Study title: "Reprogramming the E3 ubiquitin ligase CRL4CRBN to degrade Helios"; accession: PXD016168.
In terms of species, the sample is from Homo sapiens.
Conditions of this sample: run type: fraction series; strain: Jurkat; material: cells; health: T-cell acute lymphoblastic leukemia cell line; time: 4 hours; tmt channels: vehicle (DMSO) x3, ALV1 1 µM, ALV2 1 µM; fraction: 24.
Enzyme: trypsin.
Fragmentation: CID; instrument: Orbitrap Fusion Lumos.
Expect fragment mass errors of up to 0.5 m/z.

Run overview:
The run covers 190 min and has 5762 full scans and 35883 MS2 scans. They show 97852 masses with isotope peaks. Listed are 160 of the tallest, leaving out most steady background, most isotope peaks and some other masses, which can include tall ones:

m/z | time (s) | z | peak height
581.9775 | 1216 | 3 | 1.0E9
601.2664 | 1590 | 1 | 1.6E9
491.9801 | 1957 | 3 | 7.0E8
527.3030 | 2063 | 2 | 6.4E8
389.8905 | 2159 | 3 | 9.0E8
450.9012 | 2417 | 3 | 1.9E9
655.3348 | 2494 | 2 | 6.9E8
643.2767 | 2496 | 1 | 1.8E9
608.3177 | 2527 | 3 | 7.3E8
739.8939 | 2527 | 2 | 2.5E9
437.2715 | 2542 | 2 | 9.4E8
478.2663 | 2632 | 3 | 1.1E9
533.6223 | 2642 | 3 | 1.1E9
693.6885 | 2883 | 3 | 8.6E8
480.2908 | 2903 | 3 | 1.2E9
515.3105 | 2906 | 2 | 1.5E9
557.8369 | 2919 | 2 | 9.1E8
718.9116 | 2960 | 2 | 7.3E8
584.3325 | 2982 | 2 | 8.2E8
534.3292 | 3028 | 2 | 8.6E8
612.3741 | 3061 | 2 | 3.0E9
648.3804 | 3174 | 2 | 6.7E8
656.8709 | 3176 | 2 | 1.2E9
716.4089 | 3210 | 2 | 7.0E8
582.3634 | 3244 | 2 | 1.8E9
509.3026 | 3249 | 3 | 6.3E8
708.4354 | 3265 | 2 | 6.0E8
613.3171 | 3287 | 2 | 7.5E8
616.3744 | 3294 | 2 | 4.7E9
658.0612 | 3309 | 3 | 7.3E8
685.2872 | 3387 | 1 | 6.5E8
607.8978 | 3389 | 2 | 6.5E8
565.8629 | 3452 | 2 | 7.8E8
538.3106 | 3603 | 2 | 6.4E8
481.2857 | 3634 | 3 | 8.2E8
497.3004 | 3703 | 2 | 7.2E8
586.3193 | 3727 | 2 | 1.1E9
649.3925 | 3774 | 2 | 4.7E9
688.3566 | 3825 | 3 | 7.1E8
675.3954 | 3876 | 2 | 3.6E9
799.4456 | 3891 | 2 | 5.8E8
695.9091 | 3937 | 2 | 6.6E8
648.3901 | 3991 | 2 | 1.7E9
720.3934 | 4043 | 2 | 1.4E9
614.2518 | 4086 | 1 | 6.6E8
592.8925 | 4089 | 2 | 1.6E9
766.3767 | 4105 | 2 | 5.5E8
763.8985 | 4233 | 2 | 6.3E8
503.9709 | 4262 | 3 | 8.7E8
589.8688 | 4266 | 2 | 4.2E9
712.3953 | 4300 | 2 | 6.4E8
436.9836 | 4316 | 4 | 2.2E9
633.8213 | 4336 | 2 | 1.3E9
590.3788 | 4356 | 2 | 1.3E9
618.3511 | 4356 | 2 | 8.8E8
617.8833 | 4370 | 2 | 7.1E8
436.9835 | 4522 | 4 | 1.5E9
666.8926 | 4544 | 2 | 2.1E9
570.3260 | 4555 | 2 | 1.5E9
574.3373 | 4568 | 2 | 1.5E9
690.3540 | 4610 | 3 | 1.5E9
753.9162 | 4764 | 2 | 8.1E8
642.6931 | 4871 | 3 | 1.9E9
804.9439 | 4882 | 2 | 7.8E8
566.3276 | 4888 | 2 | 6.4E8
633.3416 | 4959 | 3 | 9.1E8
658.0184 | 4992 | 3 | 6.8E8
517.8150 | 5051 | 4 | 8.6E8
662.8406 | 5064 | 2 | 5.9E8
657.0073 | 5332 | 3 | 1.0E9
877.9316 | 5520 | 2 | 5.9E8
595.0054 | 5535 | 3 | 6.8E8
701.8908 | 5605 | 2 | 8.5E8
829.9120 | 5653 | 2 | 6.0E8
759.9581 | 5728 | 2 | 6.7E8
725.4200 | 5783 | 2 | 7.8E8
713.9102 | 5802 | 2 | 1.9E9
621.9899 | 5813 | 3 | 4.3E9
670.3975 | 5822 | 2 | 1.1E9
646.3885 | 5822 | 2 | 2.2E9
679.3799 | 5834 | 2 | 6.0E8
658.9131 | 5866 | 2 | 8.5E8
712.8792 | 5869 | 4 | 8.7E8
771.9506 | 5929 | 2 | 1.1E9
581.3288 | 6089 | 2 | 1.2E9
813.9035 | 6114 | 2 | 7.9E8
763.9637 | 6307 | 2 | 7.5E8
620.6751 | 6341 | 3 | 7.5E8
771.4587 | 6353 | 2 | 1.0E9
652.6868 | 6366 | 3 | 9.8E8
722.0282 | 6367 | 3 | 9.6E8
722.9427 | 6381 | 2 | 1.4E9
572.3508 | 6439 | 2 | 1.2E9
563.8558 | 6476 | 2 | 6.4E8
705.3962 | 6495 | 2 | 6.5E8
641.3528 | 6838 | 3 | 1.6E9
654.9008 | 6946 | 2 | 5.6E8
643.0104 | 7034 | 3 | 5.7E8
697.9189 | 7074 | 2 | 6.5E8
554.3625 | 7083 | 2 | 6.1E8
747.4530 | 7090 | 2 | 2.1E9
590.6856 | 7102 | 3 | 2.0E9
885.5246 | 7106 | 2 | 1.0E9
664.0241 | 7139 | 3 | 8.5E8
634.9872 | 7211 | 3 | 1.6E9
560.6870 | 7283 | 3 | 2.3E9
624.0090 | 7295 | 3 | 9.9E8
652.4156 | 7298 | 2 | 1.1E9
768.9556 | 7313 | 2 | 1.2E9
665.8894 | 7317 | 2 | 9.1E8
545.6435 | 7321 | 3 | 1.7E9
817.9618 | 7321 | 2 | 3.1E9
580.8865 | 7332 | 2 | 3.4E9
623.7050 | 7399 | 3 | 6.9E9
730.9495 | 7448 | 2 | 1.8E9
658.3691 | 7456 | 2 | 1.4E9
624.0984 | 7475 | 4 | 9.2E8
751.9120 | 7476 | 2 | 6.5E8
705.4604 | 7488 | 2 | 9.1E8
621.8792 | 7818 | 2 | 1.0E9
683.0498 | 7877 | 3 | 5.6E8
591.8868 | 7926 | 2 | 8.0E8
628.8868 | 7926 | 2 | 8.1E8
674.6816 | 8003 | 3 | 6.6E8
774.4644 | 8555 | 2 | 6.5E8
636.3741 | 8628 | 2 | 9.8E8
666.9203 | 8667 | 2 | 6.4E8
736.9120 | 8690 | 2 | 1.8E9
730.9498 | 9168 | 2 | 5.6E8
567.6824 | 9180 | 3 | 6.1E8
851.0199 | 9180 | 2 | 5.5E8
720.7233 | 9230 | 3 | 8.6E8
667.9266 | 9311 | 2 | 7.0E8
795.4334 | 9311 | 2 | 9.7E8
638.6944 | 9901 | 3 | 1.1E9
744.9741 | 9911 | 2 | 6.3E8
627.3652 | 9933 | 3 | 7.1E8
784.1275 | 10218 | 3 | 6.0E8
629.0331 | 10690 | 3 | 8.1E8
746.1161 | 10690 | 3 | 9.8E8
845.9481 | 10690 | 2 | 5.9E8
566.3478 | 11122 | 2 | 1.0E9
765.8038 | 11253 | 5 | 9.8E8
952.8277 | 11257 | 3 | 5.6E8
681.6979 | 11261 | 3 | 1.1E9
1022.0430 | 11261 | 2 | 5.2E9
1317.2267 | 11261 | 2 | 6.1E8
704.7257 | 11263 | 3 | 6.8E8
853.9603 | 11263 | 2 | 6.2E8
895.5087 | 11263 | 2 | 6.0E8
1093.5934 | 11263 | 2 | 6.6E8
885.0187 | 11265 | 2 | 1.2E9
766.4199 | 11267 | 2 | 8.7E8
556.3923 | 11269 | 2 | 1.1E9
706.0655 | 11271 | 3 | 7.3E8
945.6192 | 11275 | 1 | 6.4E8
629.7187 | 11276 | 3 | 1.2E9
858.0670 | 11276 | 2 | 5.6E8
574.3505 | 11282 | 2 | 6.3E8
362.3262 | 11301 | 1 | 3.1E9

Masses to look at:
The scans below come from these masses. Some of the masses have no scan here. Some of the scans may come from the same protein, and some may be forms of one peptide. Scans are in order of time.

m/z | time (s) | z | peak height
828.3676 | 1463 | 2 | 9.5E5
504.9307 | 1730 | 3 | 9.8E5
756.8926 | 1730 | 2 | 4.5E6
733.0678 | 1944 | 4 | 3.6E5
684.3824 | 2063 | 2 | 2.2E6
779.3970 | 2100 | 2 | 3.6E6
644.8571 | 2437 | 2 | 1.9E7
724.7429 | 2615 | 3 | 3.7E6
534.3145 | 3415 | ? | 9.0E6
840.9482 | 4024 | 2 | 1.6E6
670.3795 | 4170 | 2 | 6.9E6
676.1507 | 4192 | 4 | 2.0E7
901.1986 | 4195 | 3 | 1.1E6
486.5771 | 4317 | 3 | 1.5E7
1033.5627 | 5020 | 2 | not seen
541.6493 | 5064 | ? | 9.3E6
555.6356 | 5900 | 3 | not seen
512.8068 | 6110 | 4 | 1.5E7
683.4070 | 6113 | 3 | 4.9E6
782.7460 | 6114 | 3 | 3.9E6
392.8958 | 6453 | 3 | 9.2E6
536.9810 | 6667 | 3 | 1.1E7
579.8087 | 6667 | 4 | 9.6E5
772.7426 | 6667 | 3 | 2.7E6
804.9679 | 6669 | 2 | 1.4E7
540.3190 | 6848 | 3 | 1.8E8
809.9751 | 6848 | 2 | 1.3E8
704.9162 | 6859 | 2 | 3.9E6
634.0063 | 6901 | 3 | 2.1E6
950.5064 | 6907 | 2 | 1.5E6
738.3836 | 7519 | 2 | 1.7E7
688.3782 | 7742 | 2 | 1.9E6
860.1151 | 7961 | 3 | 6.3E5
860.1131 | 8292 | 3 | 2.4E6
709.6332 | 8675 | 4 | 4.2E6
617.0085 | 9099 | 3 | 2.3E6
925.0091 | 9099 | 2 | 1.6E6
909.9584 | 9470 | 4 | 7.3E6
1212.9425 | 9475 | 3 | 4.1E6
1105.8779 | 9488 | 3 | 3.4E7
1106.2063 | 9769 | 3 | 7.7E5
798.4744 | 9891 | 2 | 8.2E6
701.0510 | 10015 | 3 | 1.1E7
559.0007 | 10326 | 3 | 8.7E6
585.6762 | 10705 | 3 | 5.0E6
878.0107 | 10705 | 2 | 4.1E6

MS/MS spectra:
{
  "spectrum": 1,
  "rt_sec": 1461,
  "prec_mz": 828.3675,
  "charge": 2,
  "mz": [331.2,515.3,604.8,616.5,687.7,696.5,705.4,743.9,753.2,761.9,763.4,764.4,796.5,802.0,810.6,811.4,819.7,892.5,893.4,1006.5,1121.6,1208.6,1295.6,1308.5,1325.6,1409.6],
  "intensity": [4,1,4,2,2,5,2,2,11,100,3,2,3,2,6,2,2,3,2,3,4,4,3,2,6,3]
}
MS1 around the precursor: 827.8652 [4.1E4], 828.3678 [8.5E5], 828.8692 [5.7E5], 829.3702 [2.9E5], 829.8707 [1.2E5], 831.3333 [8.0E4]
Matches: {"[+229.1629]-TPSTM[+15.9949]ENDSSNLD": 0.99}
Protein: Ubiquitin-associated protein 2-like (UBAP2L, Q14157)
Labelled peaks: 1325.6 (y12), 331.2 (b1), 515.3 (b3), 616.5 (b4), 763.4 (b5), 892.5 (b6), 1006.5 (b7), 1121.6 (b8), 1208.6 (b9), 1295.6 (b10), 1409.6 (b11), 1308.5 (y12-NH3)

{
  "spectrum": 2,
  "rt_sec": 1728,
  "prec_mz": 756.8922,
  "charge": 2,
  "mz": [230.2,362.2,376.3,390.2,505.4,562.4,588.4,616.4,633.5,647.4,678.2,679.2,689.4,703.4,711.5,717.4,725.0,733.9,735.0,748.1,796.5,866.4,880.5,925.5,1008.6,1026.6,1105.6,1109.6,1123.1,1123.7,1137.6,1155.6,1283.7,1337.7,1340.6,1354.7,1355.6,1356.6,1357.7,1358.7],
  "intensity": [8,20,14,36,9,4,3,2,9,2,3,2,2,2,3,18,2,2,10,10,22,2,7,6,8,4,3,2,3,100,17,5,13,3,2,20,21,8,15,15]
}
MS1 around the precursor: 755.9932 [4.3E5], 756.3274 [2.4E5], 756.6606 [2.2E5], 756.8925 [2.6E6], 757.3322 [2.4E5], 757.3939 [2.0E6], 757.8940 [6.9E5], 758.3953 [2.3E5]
Matches: {"[+229.1629]-C[+57.0215]PTEYQEK[+229.1629]": 0.99}
Protein: G-protein coupled receptor-associated protein LMBRD2 (LMBRD2, Q68DH5)
Labelled peaks: 376.3 (y1), 505.4 (y2), 633.5 (y3), 796.5 (y4), 925.5 (y5), 1026.6 (y6), 1123.7 (y7), 562.4 (y7++), 390.2 (b1), 588.4 (b3), 717.4 (b4), 880.5 (b5), 1137.6 (b7), 616.4 (y3-NH3), 1105.6 (y7-H2O), 362.2 (a1), 689.4 (a4), 1109.6 (a7), 748.1 (p-H2O++)

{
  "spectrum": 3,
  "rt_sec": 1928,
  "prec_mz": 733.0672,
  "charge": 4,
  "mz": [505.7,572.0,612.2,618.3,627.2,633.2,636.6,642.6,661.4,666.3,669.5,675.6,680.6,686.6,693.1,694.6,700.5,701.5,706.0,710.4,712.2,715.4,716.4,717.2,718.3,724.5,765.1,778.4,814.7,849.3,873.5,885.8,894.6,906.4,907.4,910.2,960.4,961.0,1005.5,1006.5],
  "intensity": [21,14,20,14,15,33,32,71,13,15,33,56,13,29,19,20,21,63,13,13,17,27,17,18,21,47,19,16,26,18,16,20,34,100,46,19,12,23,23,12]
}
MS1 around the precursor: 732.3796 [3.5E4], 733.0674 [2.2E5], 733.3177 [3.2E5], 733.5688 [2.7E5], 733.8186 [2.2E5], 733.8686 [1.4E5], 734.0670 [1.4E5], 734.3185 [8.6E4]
Matches: {"[+229.1629]-TLPC[+57.0215]GN[+0.9840]HTC[+57.0215]EQVC[+57.0215]HVGAC[+57.0215]GEC[+57.0215]PR": 0.80, "another sequence or form": 0.20}
Protein: NF-X1-type zinc finger protein NFXL1 (NFXL1, Q6ZNB6), if the peptide is right
Labelled peaks: 618.3 (y5), 778.4 (y6), 849.3 (y7), 906.4 (y8), 1005.5 (y9), 572.0 (y10++), 910.2 (y15++), 960.4 (y16++), 686.6 (y17+++), 873.5 (b6), 636.6 (b9++), 765.1 (b11++), 814.7 (b12++), 894.6 (b13++), 642.6 (b14+++), 675.6 (b15+++), 701.5 (b4 or y12++), 907.4 (y8 M+1), 1006.5 (y9 M+1)

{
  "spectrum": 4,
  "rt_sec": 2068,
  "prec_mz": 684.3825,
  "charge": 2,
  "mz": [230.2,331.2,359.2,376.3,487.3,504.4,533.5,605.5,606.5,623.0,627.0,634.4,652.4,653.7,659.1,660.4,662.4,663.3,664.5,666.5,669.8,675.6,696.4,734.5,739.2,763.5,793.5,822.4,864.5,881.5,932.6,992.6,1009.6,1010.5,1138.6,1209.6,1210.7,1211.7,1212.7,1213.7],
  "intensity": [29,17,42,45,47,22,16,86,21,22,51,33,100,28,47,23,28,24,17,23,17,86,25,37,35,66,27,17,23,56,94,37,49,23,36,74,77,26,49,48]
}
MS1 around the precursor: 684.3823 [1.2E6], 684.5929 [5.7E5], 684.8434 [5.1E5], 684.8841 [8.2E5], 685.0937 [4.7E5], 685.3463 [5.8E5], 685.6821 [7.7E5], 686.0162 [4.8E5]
Matches: {"[+229.1629]-EQFETQK[+229.1629]": 0.99}
Protein: Centromere-associated protein E (CENPE, Q02224)
Labelled peaks: 376.3 (y1), 504.4 (y2), 605.5 (y3), 734.5 (y4), 881.5 (y5), 1009.6 (y6), 359.2 (b1), 487.3 (b2), 634.4 (b3), 763.5 (b4), 864.5 (b5), 992.6 (b6), 331.2 (a1), 675.6 (p-H2O++), 606.5 (y3 M+1), 1010.5 (y6 M+1)

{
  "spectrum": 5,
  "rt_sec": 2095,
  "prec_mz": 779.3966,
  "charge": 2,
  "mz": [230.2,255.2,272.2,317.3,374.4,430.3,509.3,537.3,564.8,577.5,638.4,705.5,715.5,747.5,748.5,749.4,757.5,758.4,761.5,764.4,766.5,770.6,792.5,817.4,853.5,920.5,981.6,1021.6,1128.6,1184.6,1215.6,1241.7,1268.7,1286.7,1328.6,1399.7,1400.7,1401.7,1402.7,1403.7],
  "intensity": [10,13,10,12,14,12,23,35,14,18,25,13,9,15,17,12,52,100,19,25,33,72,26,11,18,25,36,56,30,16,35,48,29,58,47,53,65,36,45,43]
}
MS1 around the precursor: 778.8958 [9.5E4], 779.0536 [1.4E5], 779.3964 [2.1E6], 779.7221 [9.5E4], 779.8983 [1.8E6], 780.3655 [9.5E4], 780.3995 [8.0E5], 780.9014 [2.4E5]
Matches: {"[+229.1629]-SGYTQSQFSAPR": 0.99}
Protein: Caprin-1 (CAPRIN1, Q14444)
Labelled peaks: 272.2 (y2), 430.3 (y4), 577.5 (y5), 705.5 (y6), 792.5 (y7), 920.5 (y8), 1021.6 (y9), 1184.6 (y10), 1241.7 (y11), 317.3 (b1), 374.4 (b2), 537.3 (b3), 638.4 (b4), 766.5 (b5), 853.5 (b6), 981.6 (b7), 1128.6 (b8), 1215.6 (b9), 1286.7 (b10), 255.2 (y2-NH3), 748.5 (b5-H2O), 1268.7 (b10-H2O), 509.3 (a3), 770.6 (p-H2O++)

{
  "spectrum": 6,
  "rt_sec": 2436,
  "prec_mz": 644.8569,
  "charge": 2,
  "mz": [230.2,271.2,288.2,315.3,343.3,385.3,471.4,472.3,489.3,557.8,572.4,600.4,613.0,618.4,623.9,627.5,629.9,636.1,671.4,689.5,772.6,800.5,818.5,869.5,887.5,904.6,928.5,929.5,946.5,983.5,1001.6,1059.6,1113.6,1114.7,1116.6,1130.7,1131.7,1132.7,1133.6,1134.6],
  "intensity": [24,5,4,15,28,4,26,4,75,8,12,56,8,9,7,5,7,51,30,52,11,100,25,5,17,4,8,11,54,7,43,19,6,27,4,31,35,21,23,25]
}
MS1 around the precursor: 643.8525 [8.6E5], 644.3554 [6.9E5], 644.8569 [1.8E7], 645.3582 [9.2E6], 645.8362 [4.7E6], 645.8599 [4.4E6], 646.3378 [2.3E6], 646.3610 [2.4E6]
Matches: {"[+229.1629]-LQEAESNLR": 0.99}
Protein: Rho GTPase-activating protein 45 (ARHGAP45, Q92619)
Labelled peaks: 288.2 (y2), 489.3 (y4), 618.4 (y5), 689.5 (y6), 818.5 (y7), 946.5 (y8), 343.3 (b1), 471.4 (b2), 600.4 (b3), 671.4 (b4), 800.5 (b5), 887.5 (b6), 1001.6 (b7), 1114.7 (b8), 271.2 (y2-NH3), 385.3 (y3-NH3), 928.5 (y8-H2O), 929.5 (y8-NH3), 869.5 (b6-H2O), 983.5 (b7-H2O), 315.3 (a1), 572.4 (a3), 772.6 (a5), 636.1 (p-H2O++)

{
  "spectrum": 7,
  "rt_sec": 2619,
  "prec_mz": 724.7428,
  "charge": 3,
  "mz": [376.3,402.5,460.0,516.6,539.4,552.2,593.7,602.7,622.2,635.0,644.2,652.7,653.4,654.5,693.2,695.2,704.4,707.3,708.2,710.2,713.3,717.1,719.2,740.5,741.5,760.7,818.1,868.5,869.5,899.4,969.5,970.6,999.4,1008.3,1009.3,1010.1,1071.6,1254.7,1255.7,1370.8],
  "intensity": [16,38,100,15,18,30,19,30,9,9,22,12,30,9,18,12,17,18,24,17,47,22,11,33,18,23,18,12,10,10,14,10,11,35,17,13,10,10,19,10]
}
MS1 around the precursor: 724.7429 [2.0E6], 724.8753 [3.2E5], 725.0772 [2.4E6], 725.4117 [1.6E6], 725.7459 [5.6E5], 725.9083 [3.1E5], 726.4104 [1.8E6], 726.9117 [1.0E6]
Matches: {"[+229.1629]-TK[+229.1629]DDLATTQSNYK[+229.1629]": 0.99}
Protein: Centromere-associated protein E (CENPE, Q02224)
Labelled peaks: 376.3 (y1), 539.4 (y2), 653.4 (y3), 740.5 (y4), 868.5 (y5), 969.5 (y6), 1254.7 (y9), 402.5 (b3++), 460.0 (b4++), 516.6 (b5++), 552.2 (b6++), 602.7 (b7++), 652.7 (b8++), 717.1 (b9++), 760.7 (b10++), 899.4 (b12++), 654.5 (y3 M+1), 741.5 (y4 M+1), 970.6 (y6 M+1)

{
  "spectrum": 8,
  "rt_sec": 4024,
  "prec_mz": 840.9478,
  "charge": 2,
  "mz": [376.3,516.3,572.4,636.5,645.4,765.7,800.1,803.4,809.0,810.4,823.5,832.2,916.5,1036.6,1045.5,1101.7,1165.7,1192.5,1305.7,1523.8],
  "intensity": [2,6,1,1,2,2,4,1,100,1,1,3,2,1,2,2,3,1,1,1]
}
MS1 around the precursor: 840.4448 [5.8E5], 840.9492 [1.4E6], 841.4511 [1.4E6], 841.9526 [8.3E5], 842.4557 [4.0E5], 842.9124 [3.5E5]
Matches: {"[+229.1629]-GNDESAIEM[+15.9949]IK[+229.1629]": 0.90}
Protein: WD repeat-containing protein 11 (WDR11, Q9BZH6)
Labelled peaks: 376.3 (y1), 636.5 (y3), 1165.7 (y8), 516.3 (b3), 645.4 (b4), 803.4 (b6), 916.5 (b7), 1045.5 (b8), 1192.5 (b9), 1305.7 (b10), 832.2 (p-H2O++)

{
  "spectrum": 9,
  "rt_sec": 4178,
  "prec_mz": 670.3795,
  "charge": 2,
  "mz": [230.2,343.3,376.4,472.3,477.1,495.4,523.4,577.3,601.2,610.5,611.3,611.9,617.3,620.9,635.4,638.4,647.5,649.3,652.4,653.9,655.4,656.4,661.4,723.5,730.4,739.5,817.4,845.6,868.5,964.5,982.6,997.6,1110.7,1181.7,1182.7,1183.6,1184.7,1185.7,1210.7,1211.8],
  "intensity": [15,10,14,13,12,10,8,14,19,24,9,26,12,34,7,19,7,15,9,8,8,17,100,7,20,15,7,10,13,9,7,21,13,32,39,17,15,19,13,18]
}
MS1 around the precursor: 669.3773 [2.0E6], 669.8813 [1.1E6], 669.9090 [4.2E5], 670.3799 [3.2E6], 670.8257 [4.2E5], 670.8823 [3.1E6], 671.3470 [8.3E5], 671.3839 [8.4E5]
Matches: {"[+229.1629]-LEEESFK[+229.1629]": 0.99}
Protein: Ras GTPase-activating protein 3 (RASA3, Q14644)
Labelled peaks: 376.4 (y1), 523.4 (y2), 610.5 (y3), 739.5 (y4), 868.5 (y5), 997.6 (y6), 343.3 (b1), 472.3 (b2), 730.4 (b4), 817.4 (b5), 964.5 (b6), 661.4 (p-H2O++), 611.3 (y3 M+1)

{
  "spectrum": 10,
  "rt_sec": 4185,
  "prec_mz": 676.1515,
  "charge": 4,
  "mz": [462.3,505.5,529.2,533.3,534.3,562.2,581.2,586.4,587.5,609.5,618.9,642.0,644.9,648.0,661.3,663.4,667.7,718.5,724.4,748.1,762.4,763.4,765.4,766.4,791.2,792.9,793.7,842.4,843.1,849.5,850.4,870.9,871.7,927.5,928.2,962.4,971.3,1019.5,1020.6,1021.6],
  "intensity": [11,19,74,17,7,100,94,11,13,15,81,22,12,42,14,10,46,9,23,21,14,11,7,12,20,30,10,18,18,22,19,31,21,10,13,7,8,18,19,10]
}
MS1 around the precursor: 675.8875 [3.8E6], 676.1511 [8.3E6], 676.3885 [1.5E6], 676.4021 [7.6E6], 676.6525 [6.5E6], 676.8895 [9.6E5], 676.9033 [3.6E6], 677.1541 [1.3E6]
Matches: {"[+229.1629]-K[+229.1629]K[+229.1629]EPLTQAVGLSTQAEGTR": 0.99}
Protein: Nucleoporin NUP188 (NUP188, Q5SRE5)
Labelled peaks: 462.3 (y4), 533.3 (y5), 661.3 (y6), 762.4 (y7), 849.5 (y8), 962.4 (y9), 1019.5 (y10), 766.4 (y15++), 587.5 (b1), 842.4 (b9++), 870.9 (b10++), 927.5 (b11++), 534.3 (y5 M+1)

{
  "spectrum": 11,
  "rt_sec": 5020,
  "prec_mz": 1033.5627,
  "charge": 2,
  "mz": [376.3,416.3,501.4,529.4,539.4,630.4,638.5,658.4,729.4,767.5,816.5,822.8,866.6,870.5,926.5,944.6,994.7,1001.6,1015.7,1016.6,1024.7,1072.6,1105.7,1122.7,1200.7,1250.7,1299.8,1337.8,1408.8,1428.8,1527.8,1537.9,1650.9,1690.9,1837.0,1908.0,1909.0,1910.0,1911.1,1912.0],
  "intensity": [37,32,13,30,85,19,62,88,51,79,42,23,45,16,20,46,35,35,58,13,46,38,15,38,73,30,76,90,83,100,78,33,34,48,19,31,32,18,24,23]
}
Matches: {"[+229.1629]-GELEASQQQVEVYK[+229.1629]": 0.99}
Protein: GRIP and coiled-coil domain-containing protein 2 (GCC2, Q8IWJ2)
Labelled peaks: 376.3 (y1), 539.4 (y2), 638.5 (y3), 767.5 (y4), 866.6 (y5), 994.7 (y6), 1122.7 (y7), 1250.7 (y8), 1337.8 (y9), 1408.8 (y10), 1537.9 (y11), 1650.9 (y12), 416.3 (b2), 529.4 (b3), 658.4 (b4), 729.4 (b5), 816.5 (b6), 944.6 (b7), 1072.6 (b8), 1200.7 (b9), 1299.8 (b10), 1428.8 (b11), 1527.8 (b12), 1690.9 (b13), 1105.7 (y7-NH3), 926.5 (b7-H2O), 501.4 (a3), 630.4 (a4), 1024.7 (p-H2O++)

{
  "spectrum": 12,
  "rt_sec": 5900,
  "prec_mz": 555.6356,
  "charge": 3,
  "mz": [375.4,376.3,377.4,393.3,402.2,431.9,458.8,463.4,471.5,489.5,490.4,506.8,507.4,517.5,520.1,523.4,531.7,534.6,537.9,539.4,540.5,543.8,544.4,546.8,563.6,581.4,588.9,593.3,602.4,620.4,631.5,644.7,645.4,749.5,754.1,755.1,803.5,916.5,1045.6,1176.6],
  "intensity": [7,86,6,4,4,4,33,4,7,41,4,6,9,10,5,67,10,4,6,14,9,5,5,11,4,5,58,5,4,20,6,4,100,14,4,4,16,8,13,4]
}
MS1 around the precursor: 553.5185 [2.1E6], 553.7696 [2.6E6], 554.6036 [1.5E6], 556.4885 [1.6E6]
Against scan 8, the neutral mass is about 16.00 Da lighter. Shared peaks include scan 8's b6, b7, b8 and y1. Moved by the same mass: that scan's b9 to 1176.6, y3 to 620.4.
Matches: {"[+229.1629]-GNDESAIEMIK[+229.1629]": 0.99}
Protein: WD repeat-containing protein 11 (WDR11, Q9BZH6)
Labelled peaks: 376.3 (y1), 489.5 (y2), 620.4 (y3), 749.5 (y4), 375.4 (y4++), 431.9 (y5++), 803.5 (b6), 402.2 (b6++), 916.5 (b7), 458.8 (b7++), 1045.6 (b8), 523.4 (b8++), 1176.6 (b9), 588.9 (b9++), 602.4 (y3-H2O), 393.3 (b6-H2O++), 645.4 (b10++ or b4), 377.4 (y1 M+1), 490.4 (y2 M+1)

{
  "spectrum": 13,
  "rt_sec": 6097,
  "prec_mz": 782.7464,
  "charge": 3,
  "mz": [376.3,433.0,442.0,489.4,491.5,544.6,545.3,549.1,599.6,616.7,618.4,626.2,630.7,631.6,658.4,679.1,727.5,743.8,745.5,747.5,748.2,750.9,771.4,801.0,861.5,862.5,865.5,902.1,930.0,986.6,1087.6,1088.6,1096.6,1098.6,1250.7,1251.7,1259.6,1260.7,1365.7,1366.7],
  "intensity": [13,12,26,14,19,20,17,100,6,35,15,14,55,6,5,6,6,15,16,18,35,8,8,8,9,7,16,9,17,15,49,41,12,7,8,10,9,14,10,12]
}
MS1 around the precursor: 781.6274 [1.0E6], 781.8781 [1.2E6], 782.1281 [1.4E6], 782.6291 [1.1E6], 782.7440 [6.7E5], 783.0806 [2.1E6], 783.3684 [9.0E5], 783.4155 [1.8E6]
Matches: {"[+229.1629]-SLDISHVDYPENEEIK[+229.1629]": 0.99}
Protein: WD repeat-containing protein 11 (WDR11, Q9BZH6)
Labelled peaks: 376.3 (y1), 489.4 (y2), 618.4 (y3), 747.5 (y4), 861.5 (y5), 1087.6 (y7), 544.6 (y7++), 1250.7 (y8), 626.2 (y8++), 1365.7 (y9), 658.4 (b4), 745.5 (b5), 442.0 (b6++), 491.5 (b7++), 1096.6 (b8), 549.1 (b8++), 1259.6 (b9), 630.7 (b9++), 679.1 (b10++), 743.8 (b11++), 727.5 (b5-H2O), 1088.6 (y7 M+1)

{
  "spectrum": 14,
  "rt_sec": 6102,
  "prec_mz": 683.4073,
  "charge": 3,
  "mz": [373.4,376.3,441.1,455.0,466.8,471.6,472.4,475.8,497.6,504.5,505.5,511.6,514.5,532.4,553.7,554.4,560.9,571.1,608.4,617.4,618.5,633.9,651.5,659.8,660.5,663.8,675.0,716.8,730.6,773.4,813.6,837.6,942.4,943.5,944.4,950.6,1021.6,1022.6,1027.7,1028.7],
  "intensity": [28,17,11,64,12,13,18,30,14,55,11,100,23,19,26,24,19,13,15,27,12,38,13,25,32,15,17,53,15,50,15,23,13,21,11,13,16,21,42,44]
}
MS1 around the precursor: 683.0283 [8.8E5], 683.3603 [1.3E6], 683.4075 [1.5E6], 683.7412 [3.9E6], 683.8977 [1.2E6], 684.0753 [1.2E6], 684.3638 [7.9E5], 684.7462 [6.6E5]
Matches: {"[+229.1629]-QLHHYLPAEILQK[+229.1629]": 0.99}
Protein: Poly(A) polymerase gamma (PAPOLG, Q9BWT3)
Labelled peaks: 376.3 (y1), 504.5 (y2), 617.4 (y3), 730.6 (y4), 1027.7 (y7), 514.5 (y7++), 571.1 (y8++), 608.4 (b3), 373.4 (b4++), 455.0 (b5++), 1021.6 (b6), 511.6 (b6++), 659.8 (b9++), 716.8 (b10++), 773.4 (b11++), 505.5 (y2 M+1), 618.5 (y3 M+1)

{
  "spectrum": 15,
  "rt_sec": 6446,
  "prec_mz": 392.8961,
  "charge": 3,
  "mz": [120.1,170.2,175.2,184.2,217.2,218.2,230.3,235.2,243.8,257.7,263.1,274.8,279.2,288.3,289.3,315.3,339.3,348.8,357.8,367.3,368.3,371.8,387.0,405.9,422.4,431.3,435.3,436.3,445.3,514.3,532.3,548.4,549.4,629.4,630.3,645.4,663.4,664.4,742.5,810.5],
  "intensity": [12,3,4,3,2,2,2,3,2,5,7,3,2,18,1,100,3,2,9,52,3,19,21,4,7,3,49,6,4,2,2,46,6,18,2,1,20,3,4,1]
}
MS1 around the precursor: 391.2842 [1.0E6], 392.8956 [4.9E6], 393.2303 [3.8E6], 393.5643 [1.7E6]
Matches: {"[+229.1629]-HFDLFLR": 0.99}
Protein: MSL complex subunit 3 (MSL3, Q8N5Y2)
Labelled peaks: 175.2 (y1), 288.3 (y2), 435.3 (y3), 548.4 (y4), 274.8 (y4++), 663.4 (y5), 810.5 (y6), 405.9 (y6++), 367.3 (b1), 184.2 (b1++), 514.3 (b2), 257.7 (b2++), 629.4 (b3), 315.3 (b3++), 742.5 (b4), 371.8 (b4++), 445.3 (b5++), 339.3 (a1), 387.0 (p-H2O+++), 120.1 (Imm-F), 368.3 (b1 M+1), 549.4 (y4 M+1), 630.3 (b3 M+1), 664.4 (y5 M+1)

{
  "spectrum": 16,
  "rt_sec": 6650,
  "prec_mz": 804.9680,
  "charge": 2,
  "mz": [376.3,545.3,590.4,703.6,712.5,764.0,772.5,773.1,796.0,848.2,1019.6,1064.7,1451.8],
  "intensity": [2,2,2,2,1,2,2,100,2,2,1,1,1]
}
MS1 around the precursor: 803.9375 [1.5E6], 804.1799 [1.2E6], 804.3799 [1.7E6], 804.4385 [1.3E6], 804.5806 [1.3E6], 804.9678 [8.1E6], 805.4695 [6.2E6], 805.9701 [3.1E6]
Matches: {"[+229.1629]-EGETM[+15.9949]ILTLK[+229.1629]": 0.90}
Protein: U4/U6.U5 tri-snRNP-associated protein 1 (SART1, O43290)
Labelled peaks: 376.3 (y1), 590.4 (y3), 703.6 (y4), 1064.7 (y7), 545.3 (b3), 1019.6 (b7), 796.0 (p-H2O++)

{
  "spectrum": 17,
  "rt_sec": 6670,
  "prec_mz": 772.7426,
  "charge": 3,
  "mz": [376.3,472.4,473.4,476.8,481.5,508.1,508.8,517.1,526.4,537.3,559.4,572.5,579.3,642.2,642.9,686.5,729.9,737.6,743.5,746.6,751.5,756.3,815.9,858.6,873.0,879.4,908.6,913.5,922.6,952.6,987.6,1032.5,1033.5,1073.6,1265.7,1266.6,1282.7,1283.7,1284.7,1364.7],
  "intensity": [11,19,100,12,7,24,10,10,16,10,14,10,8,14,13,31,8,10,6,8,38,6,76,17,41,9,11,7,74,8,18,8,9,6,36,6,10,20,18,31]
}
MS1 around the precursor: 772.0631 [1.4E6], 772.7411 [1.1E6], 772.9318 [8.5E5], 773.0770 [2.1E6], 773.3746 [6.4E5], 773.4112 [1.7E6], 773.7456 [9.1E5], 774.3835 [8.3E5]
Matches: {"[+229.1629]-LTDAIDEYDVHENVPK[+229.1629]": 0.99}
Protein: Spatacsin (SPG11, Q96JI7)
Labelled peaks: 376.3 (y1), 473.4 (y2), 572.5 (y3), 686.5 (y4), 952.6 (y6), 476.8 (y6++), 526.4 (y7++), 729.9 (y10++), 879.4 (y13++), 559.4 (b3), 743.5 (b5), 858.6 (b6), 987.6 (b7), 1265.7 (b9), 1364.7 (b10), 751.5 (b11++), 815.9 (b12++), 873.0 (b13++), 922.6 (b14++), 913.5 (b14-H2O++), 1266.6 (b9 M+1)

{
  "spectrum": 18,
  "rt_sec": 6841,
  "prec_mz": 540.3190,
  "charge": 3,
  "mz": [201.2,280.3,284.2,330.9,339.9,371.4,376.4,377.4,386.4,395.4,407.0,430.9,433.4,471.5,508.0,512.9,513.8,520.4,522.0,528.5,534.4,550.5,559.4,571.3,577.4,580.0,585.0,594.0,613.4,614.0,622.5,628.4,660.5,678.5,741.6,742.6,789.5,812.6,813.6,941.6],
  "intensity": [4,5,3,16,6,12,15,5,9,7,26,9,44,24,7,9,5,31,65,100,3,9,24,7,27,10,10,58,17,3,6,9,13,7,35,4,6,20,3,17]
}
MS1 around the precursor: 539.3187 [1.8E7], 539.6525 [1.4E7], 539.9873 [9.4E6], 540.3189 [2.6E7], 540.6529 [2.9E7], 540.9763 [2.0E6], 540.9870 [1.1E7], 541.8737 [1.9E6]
Matches: {"[+229.1629]-DIIGLAETGSGK[+229.1629]": 0.99}
Protein: Probable ATP-dependent RNA helicase DDX47 (DDX47, Q9H0S4)
Labelled peaks: 376.4 (y1), 433.4 (y2), 520.4 (y3), 577.4 (y4), 678.5 (y5), 339.9 (y5++), 571.3 (b3), 628.4 (b4), 741.6 (b5), 371.4 (b5++), 812.6 (b6), 407.0 (b6++), 941.6 (b7), 471.5 (b7++), 522.0 (b8++), 550.5 (b9++), 594.0 (b10++), 622.5 (b11++), 559.4 (y4-H2O), 660.5 (y5-H2O), 789.5 (y6-H2O), 395.4 (y6-H2O++), 430.9 (y7-H2O++), 512.9 (b8-H2O++), 585.0 (b10-H2O++), 613.4 (b11-H2O++), 534.4 (p-H2O+++), 377.4 (y1 M+1), 742.6 (b5 M+1), 813.6 (b6 M+1)

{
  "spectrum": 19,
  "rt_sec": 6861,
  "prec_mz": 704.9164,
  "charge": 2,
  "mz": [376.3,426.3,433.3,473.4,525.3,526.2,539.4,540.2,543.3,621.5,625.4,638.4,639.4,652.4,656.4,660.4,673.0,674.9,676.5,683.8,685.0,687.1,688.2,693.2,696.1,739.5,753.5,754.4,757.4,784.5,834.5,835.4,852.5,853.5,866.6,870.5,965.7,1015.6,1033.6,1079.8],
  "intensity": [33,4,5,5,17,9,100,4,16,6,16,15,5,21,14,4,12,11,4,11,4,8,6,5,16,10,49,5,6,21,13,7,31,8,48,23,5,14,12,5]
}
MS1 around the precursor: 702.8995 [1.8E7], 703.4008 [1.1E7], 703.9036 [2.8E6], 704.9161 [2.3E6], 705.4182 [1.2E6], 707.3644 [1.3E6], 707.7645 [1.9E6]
Matches: {"ETVNVITLYK[+229.1629]": 0.99}
Protein: Tumor susceptibility gene 101 protein (TSG101, Q99816)
Labelled peaks: 376.3 (y1), 539.4 (y2), 652.4 (y3), 753.5 (y4), 866.6 (y5), 965.7 (y6), 1079.8 (y7), 543.3 (b5), 656.4 (b6), 757.4 (b7), 870.5 (b8), 1033.6 (b9), 426.3 (b4-H2O), 525.3 (b5-H2O), 638.4 (b6-H2O), 739.5 (b7-H2O), 852.5 (b8-H2O), 1015.6 (b9-H2O), 696.1 (p-H2O++), 540.2 (y2 M+1), 754.4 (y4 M+1)

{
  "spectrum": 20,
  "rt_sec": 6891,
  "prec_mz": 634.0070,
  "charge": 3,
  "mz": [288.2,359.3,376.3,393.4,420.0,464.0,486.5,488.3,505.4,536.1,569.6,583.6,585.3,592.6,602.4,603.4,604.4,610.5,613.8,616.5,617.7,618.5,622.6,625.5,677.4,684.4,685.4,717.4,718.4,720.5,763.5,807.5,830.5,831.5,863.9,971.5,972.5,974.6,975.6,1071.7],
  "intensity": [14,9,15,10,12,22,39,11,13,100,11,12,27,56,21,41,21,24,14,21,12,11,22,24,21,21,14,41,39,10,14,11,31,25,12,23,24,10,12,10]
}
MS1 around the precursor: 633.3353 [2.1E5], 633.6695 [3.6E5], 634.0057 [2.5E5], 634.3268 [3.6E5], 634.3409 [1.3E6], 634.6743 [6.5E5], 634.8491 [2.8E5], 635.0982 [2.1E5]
Matches: {"[+229.1629]-EEPVTADVINPM[+15.9949]ALR": 0.99}
Protein: U4/U6.U5 tri-snRNP-associated protein 1 (SART1, O43290)
Labelled peaks: 288.2 (y2), 603.4 (y5), 717.4 (y6), 830.5 (y7), 488.3 (b2), 585.3 (b3), 684.4 (b4), 971.5 (b7), 486.5 (b7++), 536.1 (b8++), 592.6 (b9++), 359.3 (y3 or b1), 604.4 (y5 M+1)

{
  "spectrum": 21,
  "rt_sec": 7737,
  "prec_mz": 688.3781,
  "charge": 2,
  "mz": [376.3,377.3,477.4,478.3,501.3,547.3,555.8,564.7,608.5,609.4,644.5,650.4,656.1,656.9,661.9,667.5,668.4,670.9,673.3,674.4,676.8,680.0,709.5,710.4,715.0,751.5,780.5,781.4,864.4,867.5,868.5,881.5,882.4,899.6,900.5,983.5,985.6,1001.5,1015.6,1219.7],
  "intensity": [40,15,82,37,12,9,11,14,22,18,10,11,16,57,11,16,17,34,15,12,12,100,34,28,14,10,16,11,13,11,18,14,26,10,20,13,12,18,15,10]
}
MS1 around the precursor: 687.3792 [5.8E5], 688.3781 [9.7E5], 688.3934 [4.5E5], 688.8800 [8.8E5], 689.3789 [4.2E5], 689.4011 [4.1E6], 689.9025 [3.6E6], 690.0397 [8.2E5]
Matches: {"TFLFSATMTK[+229.1629]": 0.99}
Protein: Probable ATP-dependent RNA helicase DDX47 (DDX47, Q9H0S4)
Labelled peaks: 376.3 (y1), 477.4 (y2), 608.5 (y3), 709.5 (y4), 780.5 (y5), 867.5 (y6), 667.5 (b6), 899.6 (b8), 881.5 (b8-H2O)

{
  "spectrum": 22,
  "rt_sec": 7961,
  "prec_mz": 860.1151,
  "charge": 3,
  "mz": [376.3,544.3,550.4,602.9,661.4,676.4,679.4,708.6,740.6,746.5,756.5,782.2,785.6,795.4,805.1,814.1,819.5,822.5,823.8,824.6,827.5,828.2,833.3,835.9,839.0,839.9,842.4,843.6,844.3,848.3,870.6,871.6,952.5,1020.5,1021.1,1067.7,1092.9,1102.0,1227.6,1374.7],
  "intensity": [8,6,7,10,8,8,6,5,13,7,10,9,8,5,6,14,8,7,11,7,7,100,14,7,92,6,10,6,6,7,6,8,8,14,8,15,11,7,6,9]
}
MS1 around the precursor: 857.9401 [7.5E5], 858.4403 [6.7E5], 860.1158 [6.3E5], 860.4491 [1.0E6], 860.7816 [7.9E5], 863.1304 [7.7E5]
Matches: {"[+229.1629]-MQTAPLPVHFQM[+15.9949]LC[+57.0215]ESSK[+229.1629]": 0.99}
Protein: Rho GTPase-activating protein 45 (ARHGAP45, Q92619)
Labelled peaks: 376.3 (y1), 550.4 (y3), 679.4 (y4), 952.5 (y6), 1227.6 (y8), 1374.7 (y9), 756.5 (y10++), 661.4 (b4), 871.6 (b6), 1067.7 (b8), 602.9 (b9++), 676.4 (b10++), 740.6 (b11++), 814.1 (b12++), 870.6 (b13++), 1102.0 (b17++), 805.1 (b12-H2O++)

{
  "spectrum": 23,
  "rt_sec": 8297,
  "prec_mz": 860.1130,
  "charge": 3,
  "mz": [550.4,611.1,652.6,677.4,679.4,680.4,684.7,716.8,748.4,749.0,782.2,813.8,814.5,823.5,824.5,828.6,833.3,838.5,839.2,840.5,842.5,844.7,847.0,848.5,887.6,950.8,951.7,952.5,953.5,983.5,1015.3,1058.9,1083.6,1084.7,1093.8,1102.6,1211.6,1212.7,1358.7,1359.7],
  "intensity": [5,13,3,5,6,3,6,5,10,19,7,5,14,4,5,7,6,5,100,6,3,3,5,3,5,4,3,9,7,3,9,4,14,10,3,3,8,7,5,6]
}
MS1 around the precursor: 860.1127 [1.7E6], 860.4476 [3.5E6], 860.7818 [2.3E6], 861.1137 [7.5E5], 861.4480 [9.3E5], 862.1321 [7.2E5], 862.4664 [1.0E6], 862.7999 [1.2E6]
The same precursor as scan 22, but 6 min later. A modification may sit on another residue here, which would move the fragments between the two sites. Recurring here: that scan's b12++, y3, y4 and y6.
Matches: {"[+229.1629]-M[+15.9949]QTAPLPVHFQMLC[+57.0215]ESSK[+229.1629]": 0.99}
Protein: Rho GTPase-activating protein 45 (ARHGAP45, Q92619)
Labelled peaks: 550.4 (y3), 679.4 (y4), 839.2 (y5), 952.5 (y6), 1211.6 (y8), 1358.7 (y9), 677.4 (b4), 887.6 (b6), 611.1 (b9++), 813.8 (b12++), 1015.3 (b15++), 748.4 (y10++ or b11++), 1083.6 (b8 or y7), 680.4 (y4 M+1), 1212.7 (y8 M+1)

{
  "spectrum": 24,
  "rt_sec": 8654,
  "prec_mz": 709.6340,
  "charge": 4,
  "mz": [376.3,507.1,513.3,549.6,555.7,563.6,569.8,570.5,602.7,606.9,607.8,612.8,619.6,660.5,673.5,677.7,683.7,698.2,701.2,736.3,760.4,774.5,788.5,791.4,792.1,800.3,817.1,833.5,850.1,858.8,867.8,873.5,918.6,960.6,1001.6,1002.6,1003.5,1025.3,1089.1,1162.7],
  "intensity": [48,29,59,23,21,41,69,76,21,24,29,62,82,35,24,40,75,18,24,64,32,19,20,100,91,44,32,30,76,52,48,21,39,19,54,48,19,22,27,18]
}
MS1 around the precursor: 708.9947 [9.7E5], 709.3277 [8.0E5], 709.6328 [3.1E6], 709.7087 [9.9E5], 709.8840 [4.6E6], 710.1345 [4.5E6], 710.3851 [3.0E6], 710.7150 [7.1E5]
Matches: {"[+229.1629]-TWENIQHVQGPLTWQQFHK[+229.1629]": 0.99}
Protein: Mediator of RNA polymerase II transcription subunit 13-like (MED13L, Q71F56)
Labelled peaks: 376.3 (y1), 513.3 (y2), 660.5 (y3), 788.5 (y4), 602.7 (y7++), 736.3 (y10++), 800.3 (y11++), 612.8 (y13+++), 873.5 (b5), 1001.6 (b6), 569.8 (b7++), 619.6 (b8++), 683.7 (b9++), 817.1 (b12++), 867.8 (b13++), 960.6 (b14++), 760.4 (b4 or b11++)

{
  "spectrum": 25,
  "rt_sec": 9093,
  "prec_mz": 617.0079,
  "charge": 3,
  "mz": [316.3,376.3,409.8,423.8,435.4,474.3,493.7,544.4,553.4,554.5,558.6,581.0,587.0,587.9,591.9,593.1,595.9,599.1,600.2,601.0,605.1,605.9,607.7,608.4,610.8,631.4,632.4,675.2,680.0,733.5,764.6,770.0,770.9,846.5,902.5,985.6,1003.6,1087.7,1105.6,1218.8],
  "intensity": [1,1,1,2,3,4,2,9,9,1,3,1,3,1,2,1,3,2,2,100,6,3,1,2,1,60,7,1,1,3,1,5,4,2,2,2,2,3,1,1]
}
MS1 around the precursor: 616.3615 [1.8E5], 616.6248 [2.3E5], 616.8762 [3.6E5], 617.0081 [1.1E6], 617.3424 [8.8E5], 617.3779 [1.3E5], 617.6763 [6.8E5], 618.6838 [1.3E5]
Matches: {"[+229.1629]-ELM[+15.9949]NLTGTIPVPYR": 0.90}
Protein: Tumor susceptibility gene 101 protein (TSG101, Q99816)
Labelled peaks: 435.4 (y3), 631.4 (y5), 902.5 (y8), 1003.6 (y9), 733.5 (b4), 846.5 (b5), 474.3 (b6++), 1105.6 (b8), 553.4 (b8++), 985.6 (y9-H2O), 1087.7 (b8-H2O), 544.4 (b8-H2O++), 601.0 (b9-H2O++), 632.4 (y5 M+1)

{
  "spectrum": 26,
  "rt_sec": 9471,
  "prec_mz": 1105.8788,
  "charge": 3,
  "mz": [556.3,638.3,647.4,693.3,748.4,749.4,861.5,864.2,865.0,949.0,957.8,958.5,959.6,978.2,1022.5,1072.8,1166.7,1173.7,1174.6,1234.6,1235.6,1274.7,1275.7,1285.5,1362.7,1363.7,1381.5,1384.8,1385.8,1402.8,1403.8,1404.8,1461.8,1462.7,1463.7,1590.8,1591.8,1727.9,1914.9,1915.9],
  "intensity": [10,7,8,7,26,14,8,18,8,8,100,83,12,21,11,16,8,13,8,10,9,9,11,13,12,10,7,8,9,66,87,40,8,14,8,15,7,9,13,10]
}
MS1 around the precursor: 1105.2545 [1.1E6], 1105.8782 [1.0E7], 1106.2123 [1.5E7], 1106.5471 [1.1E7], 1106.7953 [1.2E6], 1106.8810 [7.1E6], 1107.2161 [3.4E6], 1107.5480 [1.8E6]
Matches: {"[+229.1629]-NLVSWESQTQPQVQVQDEEITEDDLR": 0.90}
Protein: Syntaxin-7 (STX7, O15400)
Labelled peaks: 647.4 (y5), 748.4 (y6), 861.5 (y7), 1234.6 (y10), 1362.7 (y11), 1461.8 (y12), 957.8 (y16++), 556.3 (b3), 958.5 (b6), 1173.7 (b8), 1274.7 (b9), 1402.8 (b10), 864.2 (b13++), 1384.8 (b10-H2O), 1385.8 (b10-NH3), 1275.7 (b20-H2O++), 749.4 (y6 M+1), 959.6 (b6 M+1), 1174.6 (b8 M+1), 1235.6 (y10 M+1), 1363.7 (y11 M+1)

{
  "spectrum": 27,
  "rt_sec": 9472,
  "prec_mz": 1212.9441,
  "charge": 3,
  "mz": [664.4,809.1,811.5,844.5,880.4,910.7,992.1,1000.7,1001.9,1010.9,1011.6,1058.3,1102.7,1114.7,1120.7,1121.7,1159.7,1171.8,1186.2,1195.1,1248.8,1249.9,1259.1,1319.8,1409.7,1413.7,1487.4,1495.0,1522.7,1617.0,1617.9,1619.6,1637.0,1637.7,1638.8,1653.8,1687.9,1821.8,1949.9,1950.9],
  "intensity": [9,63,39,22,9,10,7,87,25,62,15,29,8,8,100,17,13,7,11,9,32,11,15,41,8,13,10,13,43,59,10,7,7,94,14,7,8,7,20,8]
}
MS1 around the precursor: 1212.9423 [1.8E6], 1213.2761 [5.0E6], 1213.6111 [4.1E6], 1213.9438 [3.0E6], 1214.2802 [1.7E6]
Matches: {"[+229.1629]-TPSTM[+15.9949]ENDSSNLDPSQAPSLAQPLVFSNSK[+229.1629]": 0.99}
Protein: Ubiquitin-associated protein 2-like (UBAP2L, Q14157)
Labelled peaks: 664.4 (y4), 811.5 (y5), 910.7 (y6), 1120.7 (y8), 1248.8 (y9), 1319.8 (y10), 1617.0 (y13), 809.1 (y13++), 1687.9 (y14), 844.5 (y14++), 1000.7 (y17++), 1058.3 (y18++), 1114.7 (y19++), 1171.8 (y20++), 1653.8 (y29++), 1409.7 (b11), 1522.7 (b12), 1637.7 (b13), 1821.8 (b15), 1949.9 (b16), 1010.9 (b17++), 1159.7 (b20++), 1195.1 (b21++), 1413.7 (b25++), 1487.4 (b26++), 1102.7 (y8-H2O), 1186.2 (b21-H2O++), 1259.1 (b22++ or y22++), 1121.7 (y8 M+1), 1249.9 (y9 M+1), 1617.9 (y13 M+1), 1638.8 (b13 M+1), 1950.9 (b16 M+1)

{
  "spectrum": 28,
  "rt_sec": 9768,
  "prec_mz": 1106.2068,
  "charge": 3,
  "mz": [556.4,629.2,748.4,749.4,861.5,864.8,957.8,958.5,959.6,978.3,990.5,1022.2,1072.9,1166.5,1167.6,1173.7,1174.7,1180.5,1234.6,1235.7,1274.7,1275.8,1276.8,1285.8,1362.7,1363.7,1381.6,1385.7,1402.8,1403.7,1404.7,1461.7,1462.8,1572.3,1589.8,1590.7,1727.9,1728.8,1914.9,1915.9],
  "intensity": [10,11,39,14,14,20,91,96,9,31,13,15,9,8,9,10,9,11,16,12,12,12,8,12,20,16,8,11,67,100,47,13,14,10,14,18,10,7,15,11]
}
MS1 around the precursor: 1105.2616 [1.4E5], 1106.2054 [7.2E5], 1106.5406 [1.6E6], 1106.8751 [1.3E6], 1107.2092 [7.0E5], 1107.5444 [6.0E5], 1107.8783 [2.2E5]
Against scan 26, the neutral mass is about 0.98 Da heavier. The peaks in common include that scan's b9, b10, y6, y7, y10, y11, y12 and y16++.
Matches: {"[+229.1629]-NLVSWESQTQPQ[+0.9840]VQVQDEEITEDDLR": 0.60, "[+229.1629]-NLVSWESQTQ[+0.9840]PQVQVQDEEITEDDLR": 0.10, "[+229.1629]-NLVSWESQTQPQVQ[+0.9840]VQDEEITEDDLR": 0.10, "another sequence or form": 0.20}
Too few site-determining ions to place the modification firmly.
Protein: Syntaxin-7 (STX7, O15400), if the peptide is right
Labelled peaks under the best match: 748.4 (y6), 861.5 (y7), 990.5 (y8), 1234.6 (y10), 1362.7 (y11), 1461.7 (y12), 1589.8 (y13), 1914.9 (y16), 957.8 (y16++), 1022.2 (y17++), 1072.9 (y18++), 1180.5 (y20++), 556.4 (b3), 1173.7 (b8), 1274.7 (b9), 1402.8 (b10), 1727.9 (b13), 864.8 (b13++), 978.3 (b15++), 1385.7 (b10-NH3), 749.4 (y6 M+1), 1174.7 (b8 M+1), 1235.7 (y10 M+1), 1275.8 (b9 M+1), 1363.7 (y11 M+1), 1462.8 (y12 M+1), 1728.8 (b13 M+1), 1915.9 (y16 M+1)

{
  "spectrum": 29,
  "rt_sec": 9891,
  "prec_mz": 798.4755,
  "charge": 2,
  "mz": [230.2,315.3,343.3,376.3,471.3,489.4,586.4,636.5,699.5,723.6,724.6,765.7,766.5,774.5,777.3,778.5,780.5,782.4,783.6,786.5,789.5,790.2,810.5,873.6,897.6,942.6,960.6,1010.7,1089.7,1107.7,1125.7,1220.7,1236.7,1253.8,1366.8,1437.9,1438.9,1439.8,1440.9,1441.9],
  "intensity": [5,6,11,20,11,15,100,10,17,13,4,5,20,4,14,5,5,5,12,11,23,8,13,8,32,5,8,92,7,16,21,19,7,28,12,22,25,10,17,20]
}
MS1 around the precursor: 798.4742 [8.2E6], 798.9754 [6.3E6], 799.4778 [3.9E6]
Matches: {"[+229.1629]-LQDLSSSFLK[+229.1629]": 0.99}
Protein: Nucleolar protein 9 (NOP9, Q86U38)
Labelled peaks: 376.3 (y1), 489.4 (y2), 636.5 (y3), 723.6 (y4), 810.5 (y5), 897.6 (y6), 1010.7 (y7), 1125.7 (y8), 1253.8 (y9), 343.3 (b1), 471.3 (b2), 586.4 (b3), 699.5 (b4), 786.5 (b5), 873.6 (b6), 960.6 (b7), 1107.7 (b8), 1220.7 (b9), 1236.7 (y9-NH3), 942.6 (b7-H2O), 1089.7 (b8-H2O), 315.3 (a1), 789.5 (p-H2O++), 724.6 (y4 M+1)

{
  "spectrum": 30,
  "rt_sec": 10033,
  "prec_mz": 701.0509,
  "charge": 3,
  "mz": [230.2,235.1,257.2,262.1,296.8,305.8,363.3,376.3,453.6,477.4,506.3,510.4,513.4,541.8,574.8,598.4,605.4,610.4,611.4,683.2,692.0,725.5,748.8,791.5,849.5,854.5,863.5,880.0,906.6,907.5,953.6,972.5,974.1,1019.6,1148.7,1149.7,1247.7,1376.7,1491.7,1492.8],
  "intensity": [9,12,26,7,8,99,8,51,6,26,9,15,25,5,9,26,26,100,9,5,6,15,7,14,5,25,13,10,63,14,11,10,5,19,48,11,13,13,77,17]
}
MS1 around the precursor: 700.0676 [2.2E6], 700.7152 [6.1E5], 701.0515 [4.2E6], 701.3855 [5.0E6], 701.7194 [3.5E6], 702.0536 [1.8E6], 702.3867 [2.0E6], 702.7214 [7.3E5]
Matches: {"[+229.1629]-LYVWDLEVEDPHK[+229.1629]": 0.99}
Protein: Polycomb protein EED (EED, O75530)
Labelled peaks: 376.3 (y1), 513.4 (y2), 257.2 (y2++), 610.4 (y3), 305.8 (y3++), 725.5 (y4), 363.3 (y4++), 854.5 (y5), 953.6 (y6), 477.4 (y6++), 541.8 (y7++), 598.4 (y8++), 748.8 (y10++), 880.0 (y12++), 506.3 (b2), 605.4 (b3), 791.5 (b4), 906.6 (b5), 1019.6 (b6), 510.4 (b6++), 1148.7 (b7), 574.8 (b7++), 1247.7 (b8), 1376.7 (b9), 1491.7 (b10), 863.5 (b12++), 611.4 (y3 M+1), 907.5 (b5 M+1), 1149.7 (b7 M+1), 1492.8 (b10 M+1)

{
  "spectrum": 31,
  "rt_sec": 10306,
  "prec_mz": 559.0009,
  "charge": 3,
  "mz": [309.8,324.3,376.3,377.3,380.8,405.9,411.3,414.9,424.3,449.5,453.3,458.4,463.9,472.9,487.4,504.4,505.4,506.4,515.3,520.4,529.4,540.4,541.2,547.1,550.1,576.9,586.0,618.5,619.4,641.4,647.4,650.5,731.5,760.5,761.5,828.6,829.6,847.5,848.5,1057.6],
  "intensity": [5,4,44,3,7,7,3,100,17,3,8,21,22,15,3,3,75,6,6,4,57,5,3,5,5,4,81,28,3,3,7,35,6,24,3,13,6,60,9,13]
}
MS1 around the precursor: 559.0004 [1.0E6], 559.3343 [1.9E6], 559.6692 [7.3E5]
Matches: {"[+229.1629]-C[+57.0215]GSLLSPLLEK[+229.1629]": 0.99}
Protein: DNA-directed RNA polymerase I subunit RPA2 (POLR1B, Q9H9Y6)
Labelled peaks: 376.3 (y1), 505.4 (y2), 618.5 (y3), 309.8 (y3++), 731.5 (y4), 828.6 (y5), 414.9 (y5++), 458.4 (y6++), 647.4 (b4), 760.5 (b5), 380.8 (b5++), 847.5 (b6), 424.3 (b6++), 472.9 (b7++), 1057.6 (b8), 529.4 (b8++), 586.0 (b9++), 650.5 (b10++), 487.4 (y2-H2O), 405.9 (y5-H2O++), 463.9 (b7-H2O++), 520.4 (b8-H2O++), 576.9 (b9-H2O++), 641.4 (b10-H2O++), 377.3 (y1 M+1), 761.5 (b5 M+1), 848.5 (b6 M+1)

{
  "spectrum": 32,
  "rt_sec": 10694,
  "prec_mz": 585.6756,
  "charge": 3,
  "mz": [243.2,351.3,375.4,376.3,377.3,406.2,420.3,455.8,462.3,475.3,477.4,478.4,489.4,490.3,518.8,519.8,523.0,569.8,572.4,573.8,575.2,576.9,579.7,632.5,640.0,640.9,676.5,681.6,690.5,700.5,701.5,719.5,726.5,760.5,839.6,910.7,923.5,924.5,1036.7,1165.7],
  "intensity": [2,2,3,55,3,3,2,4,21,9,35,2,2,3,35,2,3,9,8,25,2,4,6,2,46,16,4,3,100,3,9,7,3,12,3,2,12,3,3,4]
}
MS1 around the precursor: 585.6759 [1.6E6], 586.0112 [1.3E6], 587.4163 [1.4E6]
Matches: {"[+229.1629]-SIAMQYLELTK[+229.1629]": 0.99}
Protein: von Willebrand factor A domain-containing protein 8 (VWA8, A3KMH1)
Labelled peaks: 376.3 (y1), 477.4 (y2), 719.5 (y4), 632.5 (b4), 760.5 (b5), 923.5 (b6), 462.3 (b6++), 1036.7 (b7), 518.8 (b7++), 1165.7 (b8), 640.0 (b9++), 690.5 (b10++), 572.4 (y3-H2O), 701.5 (y4-H2O), 489.4 (y6-H2O++), 681.6 (b10-H2O++), 579.7 (p-H2O+++), 377.3 (y1 M+1), 478.4 (y2 M+1), 924.5 (b6 M+1)

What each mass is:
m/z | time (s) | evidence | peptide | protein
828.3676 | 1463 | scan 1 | [+229.1629]-TPSTM[+15.9949]ENDSSNLD | UBAP2L
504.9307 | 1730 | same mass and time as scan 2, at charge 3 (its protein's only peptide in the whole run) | [+229.1629]-C[+57.0215]PTEYQEK[+229.1629] | LMBRD2 (rests on one peptide)
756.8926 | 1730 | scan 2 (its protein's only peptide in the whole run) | [+229.1629]-C[+57.0215]PTEYQEK[+229.1629] | LMBRD2 (rests on one peptide)
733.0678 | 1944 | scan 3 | [+229.1629]-TLPC[+57.0215]GN[+0.9840]HTC[+57.0215]EQVC[+57.0215]HVGAC[+57.0215]GEC[+57.0215]PR (uncertain) | NFXL1, if the peptide is right
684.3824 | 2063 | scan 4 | [+229.1629]-EQFETQK[+229.1629] | CENPE
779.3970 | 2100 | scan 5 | [+229.1629]-SGYTQSQFSAPR | CAPRIN1
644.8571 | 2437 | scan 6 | [+229.1629]-LQEAESNLR | ARHGAP45
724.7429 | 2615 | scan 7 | [+229.1629]-TK[+229.1629]DDLATTQSNYK[+229.1629] | CENPE
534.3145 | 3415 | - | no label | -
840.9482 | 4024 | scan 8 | [+229.1629]-GNDESAIEM[+15.9949]IK[+229.1629] | WDR11
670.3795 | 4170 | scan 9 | [+229.1629]-LEEESFK[+229.1629] | RASA3
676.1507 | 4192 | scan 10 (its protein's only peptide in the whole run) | [+229.1629]-K[+229.1629]K[+229.1629]EPLTQAVGLSTQAEGTR | NUP188 (rests on one peptide)
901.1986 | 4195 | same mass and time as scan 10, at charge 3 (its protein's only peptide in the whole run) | [+229.1629]-K[+229.1629]K[+229.1629]EPLTQAVGLSTQAEGTR | NUP188 (rests on one peptide)
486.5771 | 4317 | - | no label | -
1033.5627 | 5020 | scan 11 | [+229.1629]-GELEASQQQVEVYK[+229.1629] | GCC2
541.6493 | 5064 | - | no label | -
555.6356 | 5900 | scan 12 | [+229.1629]-GNDESAIEMIK[+229.1629] | WDR11
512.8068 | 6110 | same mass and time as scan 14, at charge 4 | [+229.1629]-QLHHYLPAEILQK[+229.1629] | PAPOLG
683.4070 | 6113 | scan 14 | [+229.1629]-QLHHYLPAEILQK[+229.1629] | PAPOLG
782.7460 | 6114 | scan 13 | [+229.1629]-SLDISHVDYPENEEIK[+229.1629] | WDR11
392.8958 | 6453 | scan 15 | [+229.1629]-HFDLFLR | MSL3
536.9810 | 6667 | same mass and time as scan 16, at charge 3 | [+229.1629]-EGETM[+15.9949]ILTLK[+229.1629] | SART1
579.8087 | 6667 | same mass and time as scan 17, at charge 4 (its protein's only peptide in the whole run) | [+229.1629]-LTDAIDEYDVHENVPK[+229.1629] | SPG11 (rests on one peptide)
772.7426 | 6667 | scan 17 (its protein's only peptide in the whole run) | [+229.1629]-LTDAIDEYDVHENVPK[+229.1629] | SPG11 (rests on one peptide)
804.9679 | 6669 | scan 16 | [+229.1629]-EGETM[+15.9949]ILTLK[+229.1629] | SART1
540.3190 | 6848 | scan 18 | [+229.1629]-DIIGLAETGSGK[+229.1629] | DDX47
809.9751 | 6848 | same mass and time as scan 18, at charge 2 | [+229.1629]-DIIGLAETGSGK[+229.1629] | DDX47
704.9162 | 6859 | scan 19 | ETVNVITLYK[+229.1629] | TSG101
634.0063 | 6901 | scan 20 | [+229.1629]-EEPVTADVINPM[+15.9949]ALR | SART1
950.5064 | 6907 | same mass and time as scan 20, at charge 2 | [+229.1629]-EEPVTADVINPM[+15.9949]ALR | SART1
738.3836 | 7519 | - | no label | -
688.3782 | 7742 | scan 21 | TFLFSATMTK[+229.1629] | DDX47
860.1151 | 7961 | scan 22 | [+229.1629]-MQTAPLPVHFQM[+15.9949]LC[+57.0215]ESSK[+229.1629] | ARHGAP45
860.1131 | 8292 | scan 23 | [+229.1629]-M[+15.9949]QTAPLPVHFQMLC[+57.0215]ESSK[+229.1629] | ARHGAP45
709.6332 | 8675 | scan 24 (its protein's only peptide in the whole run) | [+229.1629]-TWENIQHVQGPLTWQQFHK[+229.1629] | MED13L (rests on one peptide)
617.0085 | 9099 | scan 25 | [+229.1629]-ELM[+15.9949]NLTGTIPVPYR | TSG101
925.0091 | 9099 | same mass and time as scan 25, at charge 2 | [+229.1629]-ELM[+15.9949]NLTGTIPVPYR | TSG101
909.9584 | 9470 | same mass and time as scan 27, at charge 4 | [+229.1629]-TPSTM[+15.9949]ENDSSNLDPSQAPSLAQPLVFSNSK[+229.1629] | UBAP2L
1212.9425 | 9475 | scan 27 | [+229.1629]-TPSTM[+15.9949]ENDSSNLDPSQAPSLAQPLVFSNSK[+229.1629] | UBAP2L
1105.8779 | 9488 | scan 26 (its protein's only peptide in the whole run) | [+229.1629]-NLVSWESQTQPQVQVQDEEITEDDLR | STX7 (rests on one peptide)
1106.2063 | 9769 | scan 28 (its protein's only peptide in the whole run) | [+229.1629]-NLVSWESQTQPQ[+0.9840]VQVQDEEITEDDLR (uncertain) | STX7, if the peptide is right (rests on one peptide)
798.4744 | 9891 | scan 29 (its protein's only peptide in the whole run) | [+229.1629]-LQDLSSSFLK[+229.1629] | NOP9 (rests on one peptide)
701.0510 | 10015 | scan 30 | [+229.1629]-LYVWDLEVEDPHK[+229.1629] | EED
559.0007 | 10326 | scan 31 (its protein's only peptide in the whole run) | [+229.1629]-C[+57.0215]GSLLSPLLEK[+229.1629] | POLR1B (rests on one peptide)
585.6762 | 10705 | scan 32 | [+229.1629]-SIAMQYLELTK[+229.1629] | VWA8
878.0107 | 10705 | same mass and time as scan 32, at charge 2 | [+229.1629]-SIAMQYLELTK[+229.1629] | VWA8

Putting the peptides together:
- Scans 1 and 27: 2 peptides of Ubiquitin-associated protein 2-like (UBAP2L, Q14157). These scans cover residues 291-320 of its 1087 residues.
- Scans 4 and 7: 2 peptides of Centromere-associated protein E (CENPE, Q02224). These scans cover residues 801-813 and 1651-1657 of its 2701 residues.
- Scans 6, 22 and 23: 2 peptides of Rho GTPase-activating protein 45 (ARHGAP45, Q92619). These scans cover residues 395-403 and 515-532 of its 1136 residues.
- Scans 8, 12 and 13: 2 peptides of WD repeat-containing protein 11 (WDR11, Q9BZH6). These scans cover residues 565-575 and 869-884 of its 1224 residues.
- Scans 16 and 20: 2 peptides of U4/U6.U5 tri-snRNP-associated protein 1 (SART1, O43290). These scans cover residues 148-162 and 268-277 of its 800 residues.
- Scans 18 and 21: 2 peptides of Probable ATP-dependent RNA helicase DDX47 (DDX47, Q9H0S4). These scans cover residues 63-74 and 201-210 of its 455 residues.
- Scans 19 and 25: 2 peptides of Tumor susceptibility gene 101 protein (TSG101, Q99816). These scans cover residues 24-33 and 51-64 of its 390 residues.